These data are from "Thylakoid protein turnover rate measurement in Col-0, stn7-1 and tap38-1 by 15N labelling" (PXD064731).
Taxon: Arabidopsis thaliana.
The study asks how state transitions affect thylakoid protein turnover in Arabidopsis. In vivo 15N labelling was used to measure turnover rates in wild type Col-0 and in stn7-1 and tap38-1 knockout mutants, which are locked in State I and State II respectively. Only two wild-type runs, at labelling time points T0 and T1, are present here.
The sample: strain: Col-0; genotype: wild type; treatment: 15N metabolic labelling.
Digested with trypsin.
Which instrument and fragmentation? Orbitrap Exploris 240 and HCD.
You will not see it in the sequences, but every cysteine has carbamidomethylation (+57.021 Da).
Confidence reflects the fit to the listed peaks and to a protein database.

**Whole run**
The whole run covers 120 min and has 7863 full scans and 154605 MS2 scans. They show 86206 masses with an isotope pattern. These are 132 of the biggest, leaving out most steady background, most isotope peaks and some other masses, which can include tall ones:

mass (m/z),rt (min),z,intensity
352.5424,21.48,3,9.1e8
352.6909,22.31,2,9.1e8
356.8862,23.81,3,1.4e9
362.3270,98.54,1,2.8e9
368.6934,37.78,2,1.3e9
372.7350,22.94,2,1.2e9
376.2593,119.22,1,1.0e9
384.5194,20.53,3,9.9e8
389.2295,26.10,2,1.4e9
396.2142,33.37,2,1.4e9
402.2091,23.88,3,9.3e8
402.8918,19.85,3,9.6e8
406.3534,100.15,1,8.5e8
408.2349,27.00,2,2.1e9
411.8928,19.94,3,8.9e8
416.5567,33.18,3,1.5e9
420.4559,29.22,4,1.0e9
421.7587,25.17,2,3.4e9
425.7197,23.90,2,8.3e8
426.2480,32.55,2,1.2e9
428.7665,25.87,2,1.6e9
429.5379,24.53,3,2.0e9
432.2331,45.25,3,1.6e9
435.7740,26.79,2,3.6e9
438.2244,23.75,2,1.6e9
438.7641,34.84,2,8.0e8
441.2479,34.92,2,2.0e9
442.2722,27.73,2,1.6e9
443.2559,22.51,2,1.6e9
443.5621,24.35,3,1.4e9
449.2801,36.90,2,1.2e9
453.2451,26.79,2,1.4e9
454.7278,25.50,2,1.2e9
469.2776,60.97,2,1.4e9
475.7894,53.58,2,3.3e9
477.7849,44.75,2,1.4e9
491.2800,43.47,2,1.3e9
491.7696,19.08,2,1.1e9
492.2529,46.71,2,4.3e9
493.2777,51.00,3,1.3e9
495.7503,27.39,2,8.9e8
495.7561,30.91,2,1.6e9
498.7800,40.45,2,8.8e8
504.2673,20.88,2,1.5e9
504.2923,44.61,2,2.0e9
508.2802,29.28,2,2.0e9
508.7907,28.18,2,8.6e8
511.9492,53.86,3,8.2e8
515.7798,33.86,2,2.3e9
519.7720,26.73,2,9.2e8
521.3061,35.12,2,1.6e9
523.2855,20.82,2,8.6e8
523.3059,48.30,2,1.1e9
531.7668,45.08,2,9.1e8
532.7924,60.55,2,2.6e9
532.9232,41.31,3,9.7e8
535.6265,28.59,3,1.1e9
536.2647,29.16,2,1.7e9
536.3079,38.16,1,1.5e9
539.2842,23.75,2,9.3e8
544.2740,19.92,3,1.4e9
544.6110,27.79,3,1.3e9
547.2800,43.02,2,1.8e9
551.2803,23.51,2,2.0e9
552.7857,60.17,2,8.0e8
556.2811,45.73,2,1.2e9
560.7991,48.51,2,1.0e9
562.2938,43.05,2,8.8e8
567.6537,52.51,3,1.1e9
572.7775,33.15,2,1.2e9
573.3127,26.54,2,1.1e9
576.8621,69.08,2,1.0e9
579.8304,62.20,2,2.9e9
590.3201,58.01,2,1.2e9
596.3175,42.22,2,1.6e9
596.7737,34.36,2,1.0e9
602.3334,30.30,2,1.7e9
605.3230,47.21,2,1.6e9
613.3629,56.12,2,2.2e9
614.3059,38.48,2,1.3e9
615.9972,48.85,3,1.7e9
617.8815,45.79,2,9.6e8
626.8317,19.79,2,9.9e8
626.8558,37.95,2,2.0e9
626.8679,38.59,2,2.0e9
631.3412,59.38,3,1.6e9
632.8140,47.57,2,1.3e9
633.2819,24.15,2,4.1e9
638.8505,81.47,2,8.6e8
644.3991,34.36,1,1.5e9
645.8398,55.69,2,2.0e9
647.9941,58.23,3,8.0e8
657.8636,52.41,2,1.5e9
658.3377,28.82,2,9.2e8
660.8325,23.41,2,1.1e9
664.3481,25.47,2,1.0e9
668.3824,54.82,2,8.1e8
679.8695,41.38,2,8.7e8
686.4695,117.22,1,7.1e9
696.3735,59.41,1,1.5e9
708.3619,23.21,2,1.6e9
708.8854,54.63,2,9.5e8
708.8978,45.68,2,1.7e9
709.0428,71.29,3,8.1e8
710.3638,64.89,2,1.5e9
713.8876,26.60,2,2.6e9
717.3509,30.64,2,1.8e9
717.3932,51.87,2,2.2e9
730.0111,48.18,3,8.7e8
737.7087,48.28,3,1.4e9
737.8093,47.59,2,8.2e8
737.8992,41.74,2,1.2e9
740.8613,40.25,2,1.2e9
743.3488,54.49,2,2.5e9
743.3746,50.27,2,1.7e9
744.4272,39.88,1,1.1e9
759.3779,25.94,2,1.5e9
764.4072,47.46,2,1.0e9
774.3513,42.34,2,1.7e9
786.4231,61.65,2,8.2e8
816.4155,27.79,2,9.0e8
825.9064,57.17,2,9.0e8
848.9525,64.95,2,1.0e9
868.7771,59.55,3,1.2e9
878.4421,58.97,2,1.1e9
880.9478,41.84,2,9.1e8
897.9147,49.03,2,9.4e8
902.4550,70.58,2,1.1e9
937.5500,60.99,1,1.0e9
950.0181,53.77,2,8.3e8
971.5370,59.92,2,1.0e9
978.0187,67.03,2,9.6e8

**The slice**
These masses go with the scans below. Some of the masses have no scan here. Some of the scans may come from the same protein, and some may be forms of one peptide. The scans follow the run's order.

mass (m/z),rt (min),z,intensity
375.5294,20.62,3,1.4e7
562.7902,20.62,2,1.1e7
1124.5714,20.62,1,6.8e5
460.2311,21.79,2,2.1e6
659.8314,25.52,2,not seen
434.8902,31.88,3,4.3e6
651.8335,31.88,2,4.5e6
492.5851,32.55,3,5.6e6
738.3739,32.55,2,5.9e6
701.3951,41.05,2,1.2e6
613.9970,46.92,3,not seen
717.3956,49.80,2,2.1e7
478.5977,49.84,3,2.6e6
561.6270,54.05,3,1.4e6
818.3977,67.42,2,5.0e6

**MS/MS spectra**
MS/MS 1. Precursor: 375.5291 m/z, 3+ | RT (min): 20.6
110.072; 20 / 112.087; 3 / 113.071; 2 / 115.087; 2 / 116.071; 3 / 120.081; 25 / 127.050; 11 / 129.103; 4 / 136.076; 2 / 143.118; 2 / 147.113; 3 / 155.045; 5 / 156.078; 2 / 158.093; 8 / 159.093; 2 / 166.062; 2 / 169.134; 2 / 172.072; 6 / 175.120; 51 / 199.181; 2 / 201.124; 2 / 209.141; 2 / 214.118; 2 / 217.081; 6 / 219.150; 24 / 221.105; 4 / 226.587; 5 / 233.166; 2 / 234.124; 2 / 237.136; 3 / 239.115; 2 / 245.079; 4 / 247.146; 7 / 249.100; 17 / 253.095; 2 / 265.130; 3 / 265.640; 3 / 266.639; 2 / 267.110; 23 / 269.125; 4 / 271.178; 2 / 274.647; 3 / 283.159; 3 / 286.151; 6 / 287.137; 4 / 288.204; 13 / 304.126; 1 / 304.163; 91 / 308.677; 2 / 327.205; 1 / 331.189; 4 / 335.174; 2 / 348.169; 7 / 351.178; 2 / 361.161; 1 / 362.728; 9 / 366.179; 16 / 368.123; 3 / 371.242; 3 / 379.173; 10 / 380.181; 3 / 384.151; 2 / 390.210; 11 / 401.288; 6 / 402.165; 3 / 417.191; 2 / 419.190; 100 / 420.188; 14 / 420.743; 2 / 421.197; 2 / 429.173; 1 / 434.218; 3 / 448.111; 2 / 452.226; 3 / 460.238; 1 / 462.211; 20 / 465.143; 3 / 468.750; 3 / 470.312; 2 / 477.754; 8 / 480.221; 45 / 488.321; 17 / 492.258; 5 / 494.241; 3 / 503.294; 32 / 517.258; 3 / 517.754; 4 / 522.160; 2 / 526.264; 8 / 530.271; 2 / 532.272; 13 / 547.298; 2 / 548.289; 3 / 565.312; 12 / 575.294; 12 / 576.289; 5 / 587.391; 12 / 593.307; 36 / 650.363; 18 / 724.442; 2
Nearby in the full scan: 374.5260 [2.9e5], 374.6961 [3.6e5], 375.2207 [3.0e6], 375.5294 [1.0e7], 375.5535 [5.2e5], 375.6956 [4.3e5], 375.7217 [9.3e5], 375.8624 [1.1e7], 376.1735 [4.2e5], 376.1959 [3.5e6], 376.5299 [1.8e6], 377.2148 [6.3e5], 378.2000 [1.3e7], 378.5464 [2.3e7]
Fragment matches:
175.12: y1
304.16: y2
419.19: y3
532.27: y4
266.64: y4 2+
267.11: b2
366.18: b3
480.22: b4
593.31: b5
158.09: y1-NH3
286.15: y2-H2O
287.14: y2-NH3
402.17: y3-NH3
249.10: b2-H2O
348.17: b3-H2O
462.21: b4-H2O
575.29: b5-H2O
239.12: a2
452.23: a4
565.31: a5
209.14: int HV-CO
214.12: int VN
217.08: int DE-CO
237.14: int HV
245.08: int DE
327.21: int VNL
351.18: int HVN
110.07: imm. H
112.09: imm. R-NH3
Possible identities:
* EHVNLIDER (prob. 0.99)
Protein: hypothetical protein (AN1_LOCUS8576, A0A5S9X0A3)

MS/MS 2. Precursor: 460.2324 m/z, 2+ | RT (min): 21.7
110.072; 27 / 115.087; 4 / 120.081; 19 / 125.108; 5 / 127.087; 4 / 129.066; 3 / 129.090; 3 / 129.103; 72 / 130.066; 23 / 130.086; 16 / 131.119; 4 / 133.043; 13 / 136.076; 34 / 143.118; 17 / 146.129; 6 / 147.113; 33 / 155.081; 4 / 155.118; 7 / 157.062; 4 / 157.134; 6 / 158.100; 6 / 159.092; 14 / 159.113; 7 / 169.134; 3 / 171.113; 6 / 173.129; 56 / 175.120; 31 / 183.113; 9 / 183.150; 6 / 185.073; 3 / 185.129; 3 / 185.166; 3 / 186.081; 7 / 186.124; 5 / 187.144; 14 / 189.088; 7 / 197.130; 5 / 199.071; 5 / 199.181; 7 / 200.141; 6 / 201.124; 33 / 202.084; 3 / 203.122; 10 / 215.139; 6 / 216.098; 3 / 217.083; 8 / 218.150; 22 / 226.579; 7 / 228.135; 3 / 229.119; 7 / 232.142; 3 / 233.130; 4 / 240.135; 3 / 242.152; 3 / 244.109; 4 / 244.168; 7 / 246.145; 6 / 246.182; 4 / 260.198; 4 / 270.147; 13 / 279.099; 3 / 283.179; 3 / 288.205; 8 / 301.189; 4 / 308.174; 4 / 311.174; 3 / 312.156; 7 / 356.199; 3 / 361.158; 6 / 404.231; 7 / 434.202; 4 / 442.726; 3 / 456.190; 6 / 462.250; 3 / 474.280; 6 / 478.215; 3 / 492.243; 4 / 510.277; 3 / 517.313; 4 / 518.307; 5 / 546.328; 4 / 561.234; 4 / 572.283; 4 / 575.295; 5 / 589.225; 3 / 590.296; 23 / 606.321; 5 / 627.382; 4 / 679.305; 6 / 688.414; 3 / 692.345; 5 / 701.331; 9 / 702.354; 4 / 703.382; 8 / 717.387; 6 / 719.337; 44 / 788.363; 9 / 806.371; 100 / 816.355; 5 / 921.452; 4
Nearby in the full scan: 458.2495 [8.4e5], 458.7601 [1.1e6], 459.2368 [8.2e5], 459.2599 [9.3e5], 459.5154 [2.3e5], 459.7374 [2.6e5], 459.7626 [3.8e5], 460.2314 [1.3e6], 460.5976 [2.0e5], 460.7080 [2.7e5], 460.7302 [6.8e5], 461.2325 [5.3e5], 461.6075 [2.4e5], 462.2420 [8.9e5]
Fragment matches:
147.11: y1
218.15: y2
404.23: y3
590.30: y5
719.34: y6
806.37: y7
201.12: b2
129.10: y1-H2O
130.09: y1-NH3
200.14: y2-H2O
572.28: y5-H2O
701.33: y6-H2O
788.36: y7-H2O
183.11: b2-H2O
312.16: b3-H2O
173.13: a2
159.09: imm. W
Possible identities:
* LSEEGWAK (prob. 0.99)
Protein: hypothetical protein (AN1_LOCUS8576, A0A5S9X0A3)

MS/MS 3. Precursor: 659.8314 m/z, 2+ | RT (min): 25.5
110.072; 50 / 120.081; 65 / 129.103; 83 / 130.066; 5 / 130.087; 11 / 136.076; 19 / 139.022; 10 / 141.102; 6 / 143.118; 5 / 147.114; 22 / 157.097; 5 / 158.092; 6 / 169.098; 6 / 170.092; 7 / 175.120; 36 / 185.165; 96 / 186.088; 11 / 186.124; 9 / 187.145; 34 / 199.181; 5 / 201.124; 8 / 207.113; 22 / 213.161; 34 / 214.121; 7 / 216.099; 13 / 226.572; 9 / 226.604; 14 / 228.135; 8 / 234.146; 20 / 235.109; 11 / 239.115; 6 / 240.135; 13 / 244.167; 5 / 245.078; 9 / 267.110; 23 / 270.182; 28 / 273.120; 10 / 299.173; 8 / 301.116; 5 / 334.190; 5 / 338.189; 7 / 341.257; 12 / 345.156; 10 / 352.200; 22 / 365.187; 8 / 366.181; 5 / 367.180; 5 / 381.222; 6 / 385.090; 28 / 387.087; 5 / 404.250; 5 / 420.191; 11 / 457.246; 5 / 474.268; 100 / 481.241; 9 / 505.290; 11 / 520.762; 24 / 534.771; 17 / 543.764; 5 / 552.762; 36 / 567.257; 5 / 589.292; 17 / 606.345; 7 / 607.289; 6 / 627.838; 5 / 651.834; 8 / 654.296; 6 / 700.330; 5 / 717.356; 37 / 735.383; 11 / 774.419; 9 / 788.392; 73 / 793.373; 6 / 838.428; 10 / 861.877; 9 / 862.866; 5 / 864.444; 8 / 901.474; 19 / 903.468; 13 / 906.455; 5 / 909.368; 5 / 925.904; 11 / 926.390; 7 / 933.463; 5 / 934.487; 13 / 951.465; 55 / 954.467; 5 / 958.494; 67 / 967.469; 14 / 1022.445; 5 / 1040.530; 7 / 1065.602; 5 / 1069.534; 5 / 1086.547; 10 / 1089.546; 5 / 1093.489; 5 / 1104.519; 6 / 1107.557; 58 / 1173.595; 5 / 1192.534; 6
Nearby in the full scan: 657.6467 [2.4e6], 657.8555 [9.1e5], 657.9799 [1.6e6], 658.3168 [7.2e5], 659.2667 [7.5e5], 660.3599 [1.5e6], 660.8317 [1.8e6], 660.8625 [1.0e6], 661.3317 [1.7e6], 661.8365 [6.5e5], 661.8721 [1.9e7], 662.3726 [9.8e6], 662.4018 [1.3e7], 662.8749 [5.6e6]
Fragment matches:
147.11: y1
234.15: y2
365.19: y3
654.30: y6
838.43: y8
967.47: y9
1104.52: y10
552.76: y10 2+
352.20: b3
481.24: b4
954.47: b9
129.10: y1-H2O
130.09: y1-NH3
774.42: y8-CH4SO
903.47: y9-CH4SO
520.76: y10-CH4SO 2+
543.76: y10-H2O 2+
334.19: b3-H2O
187.15: a2
110.07: imm. H
Possible identities:
* TIHEALM(ox)AAMSK (prob. 0.98)
Protein: hypothetical protein (AN1_LOCUS8576, A0A5S9X0A3)
Apparently also in the isolation window: FSQGLAQDPTTR, charge 2, m/z 660.83; its peaks: y1 175.12, b2 235.11, b4 420.19, y4 474.27, y5 589.29, y6 717.36, y7 788.39, y8 901.47, y9 958.49, y11 1173.60

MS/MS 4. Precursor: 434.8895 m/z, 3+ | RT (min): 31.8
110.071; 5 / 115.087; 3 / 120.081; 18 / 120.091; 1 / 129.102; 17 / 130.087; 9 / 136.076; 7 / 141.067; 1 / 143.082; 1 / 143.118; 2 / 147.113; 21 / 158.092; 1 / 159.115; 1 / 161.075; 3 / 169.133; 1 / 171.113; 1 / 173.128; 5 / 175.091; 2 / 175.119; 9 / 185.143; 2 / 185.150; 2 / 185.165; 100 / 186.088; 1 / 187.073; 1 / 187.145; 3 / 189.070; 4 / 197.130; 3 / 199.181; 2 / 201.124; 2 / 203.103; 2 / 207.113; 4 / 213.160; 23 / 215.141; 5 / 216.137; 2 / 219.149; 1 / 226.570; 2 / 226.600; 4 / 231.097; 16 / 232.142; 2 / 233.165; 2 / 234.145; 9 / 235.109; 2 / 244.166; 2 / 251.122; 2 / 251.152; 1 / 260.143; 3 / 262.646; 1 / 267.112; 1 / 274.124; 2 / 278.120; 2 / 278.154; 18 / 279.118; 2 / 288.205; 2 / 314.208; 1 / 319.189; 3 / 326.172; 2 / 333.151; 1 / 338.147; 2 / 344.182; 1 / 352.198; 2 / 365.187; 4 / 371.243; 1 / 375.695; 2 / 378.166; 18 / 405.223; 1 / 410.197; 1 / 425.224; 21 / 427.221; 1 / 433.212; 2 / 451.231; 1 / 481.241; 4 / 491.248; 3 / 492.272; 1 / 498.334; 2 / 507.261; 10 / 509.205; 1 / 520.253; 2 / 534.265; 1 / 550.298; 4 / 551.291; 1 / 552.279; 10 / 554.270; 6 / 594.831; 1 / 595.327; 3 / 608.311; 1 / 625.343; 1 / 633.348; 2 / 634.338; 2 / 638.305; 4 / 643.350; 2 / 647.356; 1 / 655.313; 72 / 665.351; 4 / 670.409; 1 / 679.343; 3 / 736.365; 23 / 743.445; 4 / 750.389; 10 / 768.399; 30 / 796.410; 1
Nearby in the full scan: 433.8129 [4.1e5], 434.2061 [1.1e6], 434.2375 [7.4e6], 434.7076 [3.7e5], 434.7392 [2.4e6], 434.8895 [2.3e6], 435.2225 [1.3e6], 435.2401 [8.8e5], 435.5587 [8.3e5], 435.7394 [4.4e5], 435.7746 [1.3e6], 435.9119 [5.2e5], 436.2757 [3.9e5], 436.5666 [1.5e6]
Compared with scan 3, the neutral mass is about 16.00 Da lighter. Recurring here: scan 3's b3, b4, y1, y2 and y3. Shifted by that mass: that scan's y6 to 638.31.
Fragment matches:
147.11: y1
234.15: y2
365.19: y3
507.26: y5
638.31: y6
215.14: b2
352.20: b3
481.24: b4
552.28: b5
796.41: b7
129.10: y1-H2O
130.09: y1-NH3
216.14: y2-H2O
197.13: b2-H2O
534.27: b5-H2O
647.36: b6-H2O
425.22: b8-H2O 2+
187.15: a2
110.07: imm. H
Possible identities:
* TIHEALMAAMSK (prob. 0.99)
Protein: hypothetical protein (AN1_LOCUS8576, A0A5S9X0A3)

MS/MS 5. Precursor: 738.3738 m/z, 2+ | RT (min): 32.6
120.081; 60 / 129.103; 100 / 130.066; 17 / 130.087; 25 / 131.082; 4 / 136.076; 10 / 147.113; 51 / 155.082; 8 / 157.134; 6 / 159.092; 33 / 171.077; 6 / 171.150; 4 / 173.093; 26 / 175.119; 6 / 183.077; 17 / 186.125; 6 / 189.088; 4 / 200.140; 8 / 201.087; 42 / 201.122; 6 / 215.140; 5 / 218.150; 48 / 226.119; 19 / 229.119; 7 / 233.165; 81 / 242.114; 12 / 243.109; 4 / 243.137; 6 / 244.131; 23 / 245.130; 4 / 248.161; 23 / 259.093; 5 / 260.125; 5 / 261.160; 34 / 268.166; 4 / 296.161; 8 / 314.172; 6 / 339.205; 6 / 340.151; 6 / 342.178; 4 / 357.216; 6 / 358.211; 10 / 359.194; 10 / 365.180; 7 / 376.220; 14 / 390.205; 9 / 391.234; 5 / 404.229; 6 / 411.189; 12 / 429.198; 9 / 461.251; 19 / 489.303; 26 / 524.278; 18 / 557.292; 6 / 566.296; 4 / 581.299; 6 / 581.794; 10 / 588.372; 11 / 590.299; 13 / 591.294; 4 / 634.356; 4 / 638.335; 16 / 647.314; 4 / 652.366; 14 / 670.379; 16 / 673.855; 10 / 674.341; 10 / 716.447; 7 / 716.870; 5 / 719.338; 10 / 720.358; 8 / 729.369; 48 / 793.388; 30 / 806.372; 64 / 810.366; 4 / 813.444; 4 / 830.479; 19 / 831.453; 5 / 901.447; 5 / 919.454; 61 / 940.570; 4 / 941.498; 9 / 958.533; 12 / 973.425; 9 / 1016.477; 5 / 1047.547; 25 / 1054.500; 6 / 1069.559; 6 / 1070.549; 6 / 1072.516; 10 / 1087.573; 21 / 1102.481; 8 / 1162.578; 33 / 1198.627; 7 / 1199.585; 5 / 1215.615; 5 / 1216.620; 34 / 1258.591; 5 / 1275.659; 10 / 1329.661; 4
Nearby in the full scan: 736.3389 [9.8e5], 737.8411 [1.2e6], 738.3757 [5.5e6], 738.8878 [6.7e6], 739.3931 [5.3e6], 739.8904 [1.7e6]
Against scan 2, the neutral mass is about 556.28 Da heavier. Recurring here: scan 2's y1, y2, y3, y5, y6 and y7.
Fragment matches:
147.11: y1
218.15: y2
404.23: y3
461.25: y4
590.30: y5
719.34: y6
806.37: y7
919.45: y8
1047.55: y9
524.28: y9 2+
1162.58: y10
581.79: y10 2+
1275.66: y11
638.34: y11 2+
673.86: y12 2+
201.09: b2
314.17: b3
429.20: b4
557.29: b5
670.38: b6
1072.52: b10
1258.59: b11
129.10: y1-H2O
130.09: y1-NH3
200.14: y2-H2O
201.12: y2-NH3
901.45: y8-H2O
1329.66: y12-NH3
183.08: b2-H2O
296.16: b3-H2O
411.19: b4-H2O
652.37: b6-H2O
1054.50: b10-H2O
173.09: a2
729.37: prec-H2O 2+
229.12: int LD
244.13: int DK
259.09: int EE
357.22: int LDK
159.09: imm. W
Possible identities:
* EALDKLSEEGWAK (prob. 0.99)
Protein: hypothetical protein (AN1_LOCUS8576, A0A5S9X0A3)

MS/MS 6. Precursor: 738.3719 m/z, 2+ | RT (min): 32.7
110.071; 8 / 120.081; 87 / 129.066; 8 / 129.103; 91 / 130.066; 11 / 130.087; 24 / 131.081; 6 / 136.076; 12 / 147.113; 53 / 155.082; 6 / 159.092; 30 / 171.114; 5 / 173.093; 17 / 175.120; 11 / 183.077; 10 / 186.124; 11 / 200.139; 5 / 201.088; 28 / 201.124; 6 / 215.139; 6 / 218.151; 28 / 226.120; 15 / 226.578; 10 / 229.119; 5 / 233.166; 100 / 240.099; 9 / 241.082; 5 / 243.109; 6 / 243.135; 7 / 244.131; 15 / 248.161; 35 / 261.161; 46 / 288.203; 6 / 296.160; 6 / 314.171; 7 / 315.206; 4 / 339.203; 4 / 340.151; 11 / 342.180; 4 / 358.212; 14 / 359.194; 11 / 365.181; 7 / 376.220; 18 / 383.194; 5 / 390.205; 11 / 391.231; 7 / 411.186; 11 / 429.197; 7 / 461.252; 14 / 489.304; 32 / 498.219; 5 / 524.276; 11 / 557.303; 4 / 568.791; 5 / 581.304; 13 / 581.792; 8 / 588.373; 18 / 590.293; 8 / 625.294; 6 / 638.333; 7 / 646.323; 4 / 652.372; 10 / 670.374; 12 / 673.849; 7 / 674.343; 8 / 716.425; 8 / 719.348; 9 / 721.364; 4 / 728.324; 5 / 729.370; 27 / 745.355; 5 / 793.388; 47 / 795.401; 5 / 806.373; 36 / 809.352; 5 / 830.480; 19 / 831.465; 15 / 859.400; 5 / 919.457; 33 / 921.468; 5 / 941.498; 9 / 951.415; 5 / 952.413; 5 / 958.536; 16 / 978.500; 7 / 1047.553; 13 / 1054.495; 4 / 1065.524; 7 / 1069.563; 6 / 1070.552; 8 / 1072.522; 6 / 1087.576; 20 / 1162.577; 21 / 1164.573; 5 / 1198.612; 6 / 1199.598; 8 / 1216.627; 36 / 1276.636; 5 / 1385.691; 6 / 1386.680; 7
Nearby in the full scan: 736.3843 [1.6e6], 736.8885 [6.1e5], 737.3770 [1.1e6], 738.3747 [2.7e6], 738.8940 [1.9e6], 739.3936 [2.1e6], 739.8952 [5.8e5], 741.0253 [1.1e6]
Same precursor as scan 5 and at about the same time. The peaks in common include scan 5's y7, y8, y9, y9 2+, y10, y10 2+, y11 2+ and y12 2+.
Fragment matches:
147.11: y1
218.15: y2
461.25: y4
590.29: y5
719.35: y6
806.37: y7
919.46: y8
1047.55: y9
524.28: y9 2+
1162.58: y10
581.79: y10 2+
638.33: y11 2+
673.85: y12 2+
201.09: b2
314.17: b3
429.20: b4
557.30: b5
670.37: b6
1072.52: b10
129.10: y1-H2O
130.09: y1-NH3
200.14: y2-H2O
201.12: y2-NH3
183.08: b2-H2O
296.16: b3-H2O
411.19: b4-H2O
652.37: b6-H2O
1054.50: b10-H2O
173.09: a2
729.37: prec-H2O 2+
159.09: imm. W
Possible identities:
* EALDKLSEEGWAK (prob. 0.99)
Protein: hypothetical protein (AN1_LOCUS8576, A0A5S9X0A3)

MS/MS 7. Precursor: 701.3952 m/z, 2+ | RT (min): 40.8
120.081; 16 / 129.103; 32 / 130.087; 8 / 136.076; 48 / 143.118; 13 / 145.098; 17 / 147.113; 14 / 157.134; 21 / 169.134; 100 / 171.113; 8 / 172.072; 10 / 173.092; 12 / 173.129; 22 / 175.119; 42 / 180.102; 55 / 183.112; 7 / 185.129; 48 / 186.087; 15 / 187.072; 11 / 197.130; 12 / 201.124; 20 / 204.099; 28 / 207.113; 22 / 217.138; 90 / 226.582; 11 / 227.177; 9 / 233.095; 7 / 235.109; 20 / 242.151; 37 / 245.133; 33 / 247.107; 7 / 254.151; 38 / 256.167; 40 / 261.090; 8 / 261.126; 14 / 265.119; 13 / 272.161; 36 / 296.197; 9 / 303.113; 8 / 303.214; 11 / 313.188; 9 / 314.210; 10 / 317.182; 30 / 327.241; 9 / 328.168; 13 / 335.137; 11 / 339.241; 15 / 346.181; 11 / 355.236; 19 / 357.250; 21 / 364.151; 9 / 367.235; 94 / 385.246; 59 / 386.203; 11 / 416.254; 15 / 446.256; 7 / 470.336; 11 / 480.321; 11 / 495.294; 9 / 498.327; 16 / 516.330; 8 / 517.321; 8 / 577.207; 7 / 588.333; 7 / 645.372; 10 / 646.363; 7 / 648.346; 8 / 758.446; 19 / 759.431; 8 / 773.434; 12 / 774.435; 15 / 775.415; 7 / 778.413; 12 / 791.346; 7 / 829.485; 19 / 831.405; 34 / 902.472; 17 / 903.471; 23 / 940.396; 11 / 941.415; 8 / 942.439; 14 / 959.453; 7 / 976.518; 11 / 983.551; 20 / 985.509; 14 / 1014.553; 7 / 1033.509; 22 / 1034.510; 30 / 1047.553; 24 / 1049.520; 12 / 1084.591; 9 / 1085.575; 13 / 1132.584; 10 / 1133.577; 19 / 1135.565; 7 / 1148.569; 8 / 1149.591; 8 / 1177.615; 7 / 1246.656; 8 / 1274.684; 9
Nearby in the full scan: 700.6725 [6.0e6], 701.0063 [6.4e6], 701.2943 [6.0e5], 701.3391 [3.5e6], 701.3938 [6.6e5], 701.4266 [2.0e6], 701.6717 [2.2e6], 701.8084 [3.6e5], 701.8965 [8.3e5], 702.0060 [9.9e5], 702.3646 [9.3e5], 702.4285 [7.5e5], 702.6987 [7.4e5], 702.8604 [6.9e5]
Fragment matches:
147.11: y1
446.26: y4
588.33: y6
758.45: y8
829.49: y9
976.52: y10
1047.55: y11
185.13: b2
256.17: b3
355.24: b4
1085.58: b12
129.10: y1-H2O
130.09: y1-NH3
983.55: y11-CH4SO
157.13: a2
327.24: a4
Possible identities:
* LAAVAM(ox)AGLAAEGLK (prob. 0.90)
Protein: hypothetical protein (AN1_LOCUS8576, A0A5S9X0A3)
Apparently also in the isolation window: LM(ox)EYGNMLVMEQENVKR, charge 3, m/z 700.67; its peaks: y1 175.12, b2 261.13, y2 303.21, y4 516.33, y5 645.37, y6 773.43, y7 902.47, y8 1033.51, y9 1132.58

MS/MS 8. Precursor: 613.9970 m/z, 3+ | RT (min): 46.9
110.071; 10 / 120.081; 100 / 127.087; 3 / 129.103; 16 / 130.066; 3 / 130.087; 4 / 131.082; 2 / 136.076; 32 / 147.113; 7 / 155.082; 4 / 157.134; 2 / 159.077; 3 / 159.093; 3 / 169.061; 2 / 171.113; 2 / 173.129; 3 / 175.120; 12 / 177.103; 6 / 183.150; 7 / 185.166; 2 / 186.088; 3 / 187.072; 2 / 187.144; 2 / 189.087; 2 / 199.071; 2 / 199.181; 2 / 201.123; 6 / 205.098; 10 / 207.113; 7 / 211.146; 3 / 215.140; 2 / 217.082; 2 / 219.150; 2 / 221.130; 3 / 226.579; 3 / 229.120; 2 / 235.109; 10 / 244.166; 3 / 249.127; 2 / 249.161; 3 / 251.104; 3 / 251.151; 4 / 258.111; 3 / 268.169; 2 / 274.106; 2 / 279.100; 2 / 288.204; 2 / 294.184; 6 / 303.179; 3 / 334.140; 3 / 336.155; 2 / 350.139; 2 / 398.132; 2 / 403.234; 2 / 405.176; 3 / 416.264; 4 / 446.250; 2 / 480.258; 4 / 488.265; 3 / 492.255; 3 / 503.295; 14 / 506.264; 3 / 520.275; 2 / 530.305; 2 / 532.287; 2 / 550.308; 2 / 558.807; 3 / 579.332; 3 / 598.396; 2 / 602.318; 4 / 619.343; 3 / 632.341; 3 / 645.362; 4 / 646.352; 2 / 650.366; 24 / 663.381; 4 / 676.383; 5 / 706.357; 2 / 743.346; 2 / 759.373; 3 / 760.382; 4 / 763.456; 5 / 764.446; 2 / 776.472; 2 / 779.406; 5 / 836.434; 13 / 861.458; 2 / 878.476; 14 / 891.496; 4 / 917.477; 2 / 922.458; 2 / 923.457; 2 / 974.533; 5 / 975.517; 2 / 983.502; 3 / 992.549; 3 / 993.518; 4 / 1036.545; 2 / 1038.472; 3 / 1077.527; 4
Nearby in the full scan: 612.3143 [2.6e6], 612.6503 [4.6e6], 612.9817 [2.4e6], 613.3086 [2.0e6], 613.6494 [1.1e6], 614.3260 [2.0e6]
Fragment matches:
175.12: y1
303.18: y2
416.26: y3
503.30: y4
650.37: y5
763.46: y6
878.48: y7
1036.55: y9
279.10: b2
506.26: b4
619.34: b5
1077.53: b10
861.46: y7-NH3
602.32: b5-NH3
251.10: a2
131.08: int SA-CO
159.08: int SA
171.11: int IG
173.13: int SL-CO
186.09: int GQ
187.07: int AD
201.12: int SL
207.11: int FS-CO
229.12: int DL
235.11: int FS
274.11: int SAD
120.08: imm. F
136.08: imm. Y
Possible identities:
* YDKVIGQSADLFSLQR (prob. 0.99)
Protein: hypothetical protein (AN1_LOCUS8576, A0A5S9X0A3)

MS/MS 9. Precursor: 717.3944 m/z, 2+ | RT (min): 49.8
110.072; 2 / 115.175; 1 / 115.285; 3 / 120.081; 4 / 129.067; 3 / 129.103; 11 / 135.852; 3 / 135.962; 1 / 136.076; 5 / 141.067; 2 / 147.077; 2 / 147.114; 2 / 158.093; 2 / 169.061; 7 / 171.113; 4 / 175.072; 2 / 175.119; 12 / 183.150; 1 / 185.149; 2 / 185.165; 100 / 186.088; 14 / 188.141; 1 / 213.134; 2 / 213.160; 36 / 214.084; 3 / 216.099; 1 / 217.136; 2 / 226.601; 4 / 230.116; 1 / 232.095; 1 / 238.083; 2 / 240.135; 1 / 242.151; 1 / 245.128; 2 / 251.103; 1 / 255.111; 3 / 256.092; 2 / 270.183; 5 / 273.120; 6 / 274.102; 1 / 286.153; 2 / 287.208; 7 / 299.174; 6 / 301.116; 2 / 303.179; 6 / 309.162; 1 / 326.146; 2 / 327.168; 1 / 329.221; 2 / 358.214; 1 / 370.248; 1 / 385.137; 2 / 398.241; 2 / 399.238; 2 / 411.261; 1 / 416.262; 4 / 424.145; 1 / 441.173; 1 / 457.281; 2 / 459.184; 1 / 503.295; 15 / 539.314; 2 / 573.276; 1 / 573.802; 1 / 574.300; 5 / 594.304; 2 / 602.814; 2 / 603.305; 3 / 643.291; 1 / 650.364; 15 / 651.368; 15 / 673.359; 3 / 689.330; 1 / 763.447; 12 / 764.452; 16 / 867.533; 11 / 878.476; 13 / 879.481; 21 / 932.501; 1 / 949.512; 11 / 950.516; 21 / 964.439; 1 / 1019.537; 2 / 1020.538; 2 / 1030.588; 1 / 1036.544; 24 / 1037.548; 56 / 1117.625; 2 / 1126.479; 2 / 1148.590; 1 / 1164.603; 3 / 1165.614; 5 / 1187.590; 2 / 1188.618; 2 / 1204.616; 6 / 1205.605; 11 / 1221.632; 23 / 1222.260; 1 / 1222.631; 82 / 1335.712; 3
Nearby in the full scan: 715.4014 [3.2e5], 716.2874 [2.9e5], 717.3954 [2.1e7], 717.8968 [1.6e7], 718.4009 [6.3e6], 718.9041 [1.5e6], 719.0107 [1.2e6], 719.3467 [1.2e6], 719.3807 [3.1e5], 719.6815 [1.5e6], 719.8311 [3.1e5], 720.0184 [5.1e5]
Compared with scan 8, the neutral mass is about 406.19 Da lighter. Shared peaks include scan 8's y1, y2, y3, y4, y5, y6, y7 and y9.
Fragment matches:
175.12: y1
303.18: y2
416.26: y3
503.30: y4
650.36: y5
763.45: y6
878.48: y7
949.51: y8
1036.54: y9
1164.60: y10
1221.63: y11
213.16: b2
270.18: b3
398.24: b4
158.09: y1-NH3
286.15: y2-NH3
399.24: y3-NH3
573.80: y10-H2O 2+
185.17: a2
370.25: a4
171.11: int IG
186.09: int GQ
216.10: int QS
242.15: int LQ
255.11: int GQS-H2O
256.09: int SAD-H2O
273.12: int GQS
274.10: int SAD
299.17: int IGQ
120.08: imm. F
Possible identities:
* VIGQSADLFSLQR (prob. 0.99)
Protein: hypothetical protein (AN1_LOCUS8576, A0A5S9X0A3)

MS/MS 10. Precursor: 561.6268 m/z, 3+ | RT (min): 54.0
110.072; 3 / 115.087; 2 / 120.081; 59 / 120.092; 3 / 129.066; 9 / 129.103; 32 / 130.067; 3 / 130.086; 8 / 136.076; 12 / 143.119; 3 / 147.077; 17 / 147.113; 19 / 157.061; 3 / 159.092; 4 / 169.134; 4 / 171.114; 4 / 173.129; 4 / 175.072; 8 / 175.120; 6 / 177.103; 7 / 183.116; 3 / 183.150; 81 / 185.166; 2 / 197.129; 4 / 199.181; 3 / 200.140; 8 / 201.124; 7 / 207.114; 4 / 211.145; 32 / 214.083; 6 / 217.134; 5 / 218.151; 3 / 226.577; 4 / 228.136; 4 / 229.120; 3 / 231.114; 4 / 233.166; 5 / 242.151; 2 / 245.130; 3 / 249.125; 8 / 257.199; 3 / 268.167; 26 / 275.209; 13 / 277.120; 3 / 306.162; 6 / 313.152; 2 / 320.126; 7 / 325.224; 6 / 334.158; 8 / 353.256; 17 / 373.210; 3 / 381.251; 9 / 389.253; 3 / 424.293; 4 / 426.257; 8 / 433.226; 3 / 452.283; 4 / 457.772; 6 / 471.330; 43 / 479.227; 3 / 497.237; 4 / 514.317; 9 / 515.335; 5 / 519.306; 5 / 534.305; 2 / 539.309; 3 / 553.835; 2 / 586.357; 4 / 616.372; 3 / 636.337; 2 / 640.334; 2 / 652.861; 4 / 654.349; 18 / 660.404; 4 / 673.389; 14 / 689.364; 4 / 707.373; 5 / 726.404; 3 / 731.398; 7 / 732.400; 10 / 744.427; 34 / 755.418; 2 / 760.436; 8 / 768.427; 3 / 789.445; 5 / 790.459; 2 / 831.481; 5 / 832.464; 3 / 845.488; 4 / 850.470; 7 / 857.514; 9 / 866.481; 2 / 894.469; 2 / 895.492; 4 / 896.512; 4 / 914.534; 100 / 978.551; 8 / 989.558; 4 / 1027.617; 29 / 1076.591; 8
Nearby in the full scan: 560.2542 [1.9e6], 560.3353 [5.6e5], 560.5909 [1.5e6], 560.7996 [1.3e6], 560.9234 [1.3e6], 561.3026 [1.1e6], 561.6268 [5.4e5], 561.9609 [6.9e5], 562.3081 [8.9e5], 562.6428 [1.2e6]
Fragment matches:
147.11: y1
275.21: y2
389.25: y3
660.40: y6
789.45: y7
989.56: y9
1076.59: y10
652.86: y12 2+
726.40: y13 2+
175.07: b2
129.10: y1-H2O
130.09: y1-NH3
257.20: y2-H2O
157.06: b2-H2O
214.08: b3-H2O
147.08: a2
120.08: imm. F
Possible identities:
* SSGFDLSSLESAINKK (prob. 0.98)
Protein: hypothetical protein (AN1_LOCUS8576, A0A5S9X0A3)

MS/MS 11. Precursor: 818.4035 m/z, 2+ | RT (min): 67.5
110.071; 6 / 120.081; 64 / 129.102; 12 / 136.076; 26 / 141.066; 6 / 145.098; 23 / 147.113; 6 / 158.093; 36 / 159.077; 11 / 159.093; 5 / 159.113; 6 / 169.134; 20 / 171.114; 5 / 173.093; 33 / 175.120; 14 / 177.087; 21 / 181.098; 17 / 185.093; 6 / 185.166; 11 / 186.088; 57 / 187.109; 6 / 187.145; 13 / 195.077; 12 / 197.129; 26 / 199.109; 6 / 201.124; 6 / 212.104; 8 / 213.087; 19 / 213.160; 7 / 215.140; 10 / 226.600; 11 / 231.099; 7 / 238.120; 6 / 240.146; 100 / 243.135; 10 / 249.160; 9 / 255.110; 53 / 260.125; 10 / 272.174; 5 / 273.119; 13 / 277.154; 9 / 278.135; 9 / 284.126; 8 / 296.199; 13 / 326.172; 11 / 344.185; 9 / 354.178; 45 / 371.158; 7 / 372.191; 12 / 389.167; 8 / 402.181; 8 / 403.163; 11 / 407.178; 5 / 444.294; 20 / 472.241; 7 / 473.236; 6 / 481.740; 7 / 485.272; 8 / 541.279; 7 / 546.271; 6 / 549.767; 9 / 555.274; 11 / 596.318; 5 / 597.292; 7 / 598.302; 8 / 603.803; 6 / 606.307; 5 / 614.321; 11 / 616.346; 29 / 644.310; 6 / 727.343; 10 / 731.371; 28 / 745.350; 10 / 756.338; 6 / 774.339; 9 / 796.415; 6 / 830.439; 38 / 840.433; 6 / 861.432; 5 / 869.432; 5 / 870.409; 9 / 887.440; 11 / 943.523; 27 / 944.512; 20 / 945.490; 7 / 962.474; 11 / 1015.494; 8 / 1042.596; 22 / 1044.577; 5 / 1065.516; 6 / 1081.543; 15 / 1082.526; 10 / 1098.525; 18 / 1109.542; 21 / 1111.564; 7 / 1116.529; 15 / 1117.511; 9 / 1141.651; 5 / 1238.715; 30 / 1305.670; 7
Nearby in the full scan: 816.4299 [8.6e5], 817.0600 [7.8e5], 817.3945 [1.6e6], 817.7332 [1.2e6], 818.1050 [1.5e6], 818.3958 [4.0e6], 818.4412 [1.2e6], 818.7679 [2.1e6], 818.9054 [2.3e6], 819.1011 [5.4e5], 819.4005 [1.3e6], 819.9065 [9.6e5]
Fragment matches:
177.09: y2
278.14: y3
407.18: y4
186.09: b2
273.12: b3
372.19: b4
485.27: b5
614.32: b6
774.34: b7
887.44: b8
1015.49: b9
1116.53: b10
159.08: y2-H2O
260.13: y3-H2O
389.17: y4-H2O
731.37: y7-H2O
255.11: b3-H2O
354.18: b4-H2O
597.29: b6-NH3
756.34: b7-H2O
869.43: b8-H2O
870.41: b8-NH3
1098.53: b10-H2O
158.09: a2
326.17: int TIE-H2O
344.19: int TIE
402.18: int CIQ
403.16: int LEC
472.24: int QTIE
Possible identities:
* NASVLECIQTIETAS (prob. 0.99)
Protein: hypothetical protein (AN1_LOCUS8576, A0A5S9X0A3)

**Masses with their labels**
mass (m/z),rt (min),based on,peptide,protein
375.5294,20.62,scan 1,EHVNLIDER,hypothetical protein (A0A5S9X0A3)
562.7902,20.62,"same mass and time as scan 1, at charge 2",EHVNLIDER,hypothetical protein (A0A5S9X0A3)
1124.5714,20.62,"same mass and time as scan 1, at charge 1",EHVNLIDER,hypothetical protein (A0A5S9X0A3)
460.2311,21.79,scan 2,LSEEGWAK,hypothetical protein (A0A5S9X0A3)
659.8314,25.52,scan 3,TIHEALM(ox)AAMSK,hypothetical protein (A0A5S9X0A3)
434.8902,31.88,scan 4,TIHEALMAAMSK,hypothetical protein (A0A5S9X0A3)
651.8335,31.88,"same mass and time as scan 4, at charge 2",TIHEALMAAMSK,hypothetical protein (A0A5S9X0A3)
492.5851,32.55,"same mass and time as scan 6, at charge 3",EALDKLSEEGWAK,hypothetical protein (A0A5S9X0A3)
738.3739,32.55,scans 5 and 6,EALDKLSEEGWAK,hypothetical protein (A0A5S9X0A3)
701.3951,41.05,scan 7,LAAVAM(ox)AGLAAEGLK,hypothetical protein (A0A5S9X0A3)
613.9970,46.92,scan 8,YDKVIGQSADLFSLQR,hypothetical protein (A0A5S9X0A3)
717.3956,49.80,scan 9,VIGQSADLFSLQR,hypothetical protein (A0A5S9X0A3)
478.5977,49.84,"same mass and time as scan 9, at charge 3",VIGQSADLFSLQR,hypothetical protein (A0A5S9X0A3)
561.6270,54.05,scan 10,SSGFDLSSLESAINKK,hypothetical protein (A0A5S9X0A3)
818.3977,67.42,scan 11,NASVLECIQTIETAS,hypothetical protein (A0A5S9X0A3)

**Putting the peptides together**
- Scans 1, 2, 3, 4, 5, 6, 7, 8, 9, 10 and 11: 9 peptides of hypothetical protein (AN1_LOCUS8576, A0A5S9X0A3). These scans cover residues 49-64, 71-83, 217-225, 243-273 and 307-333 of its 333 residues.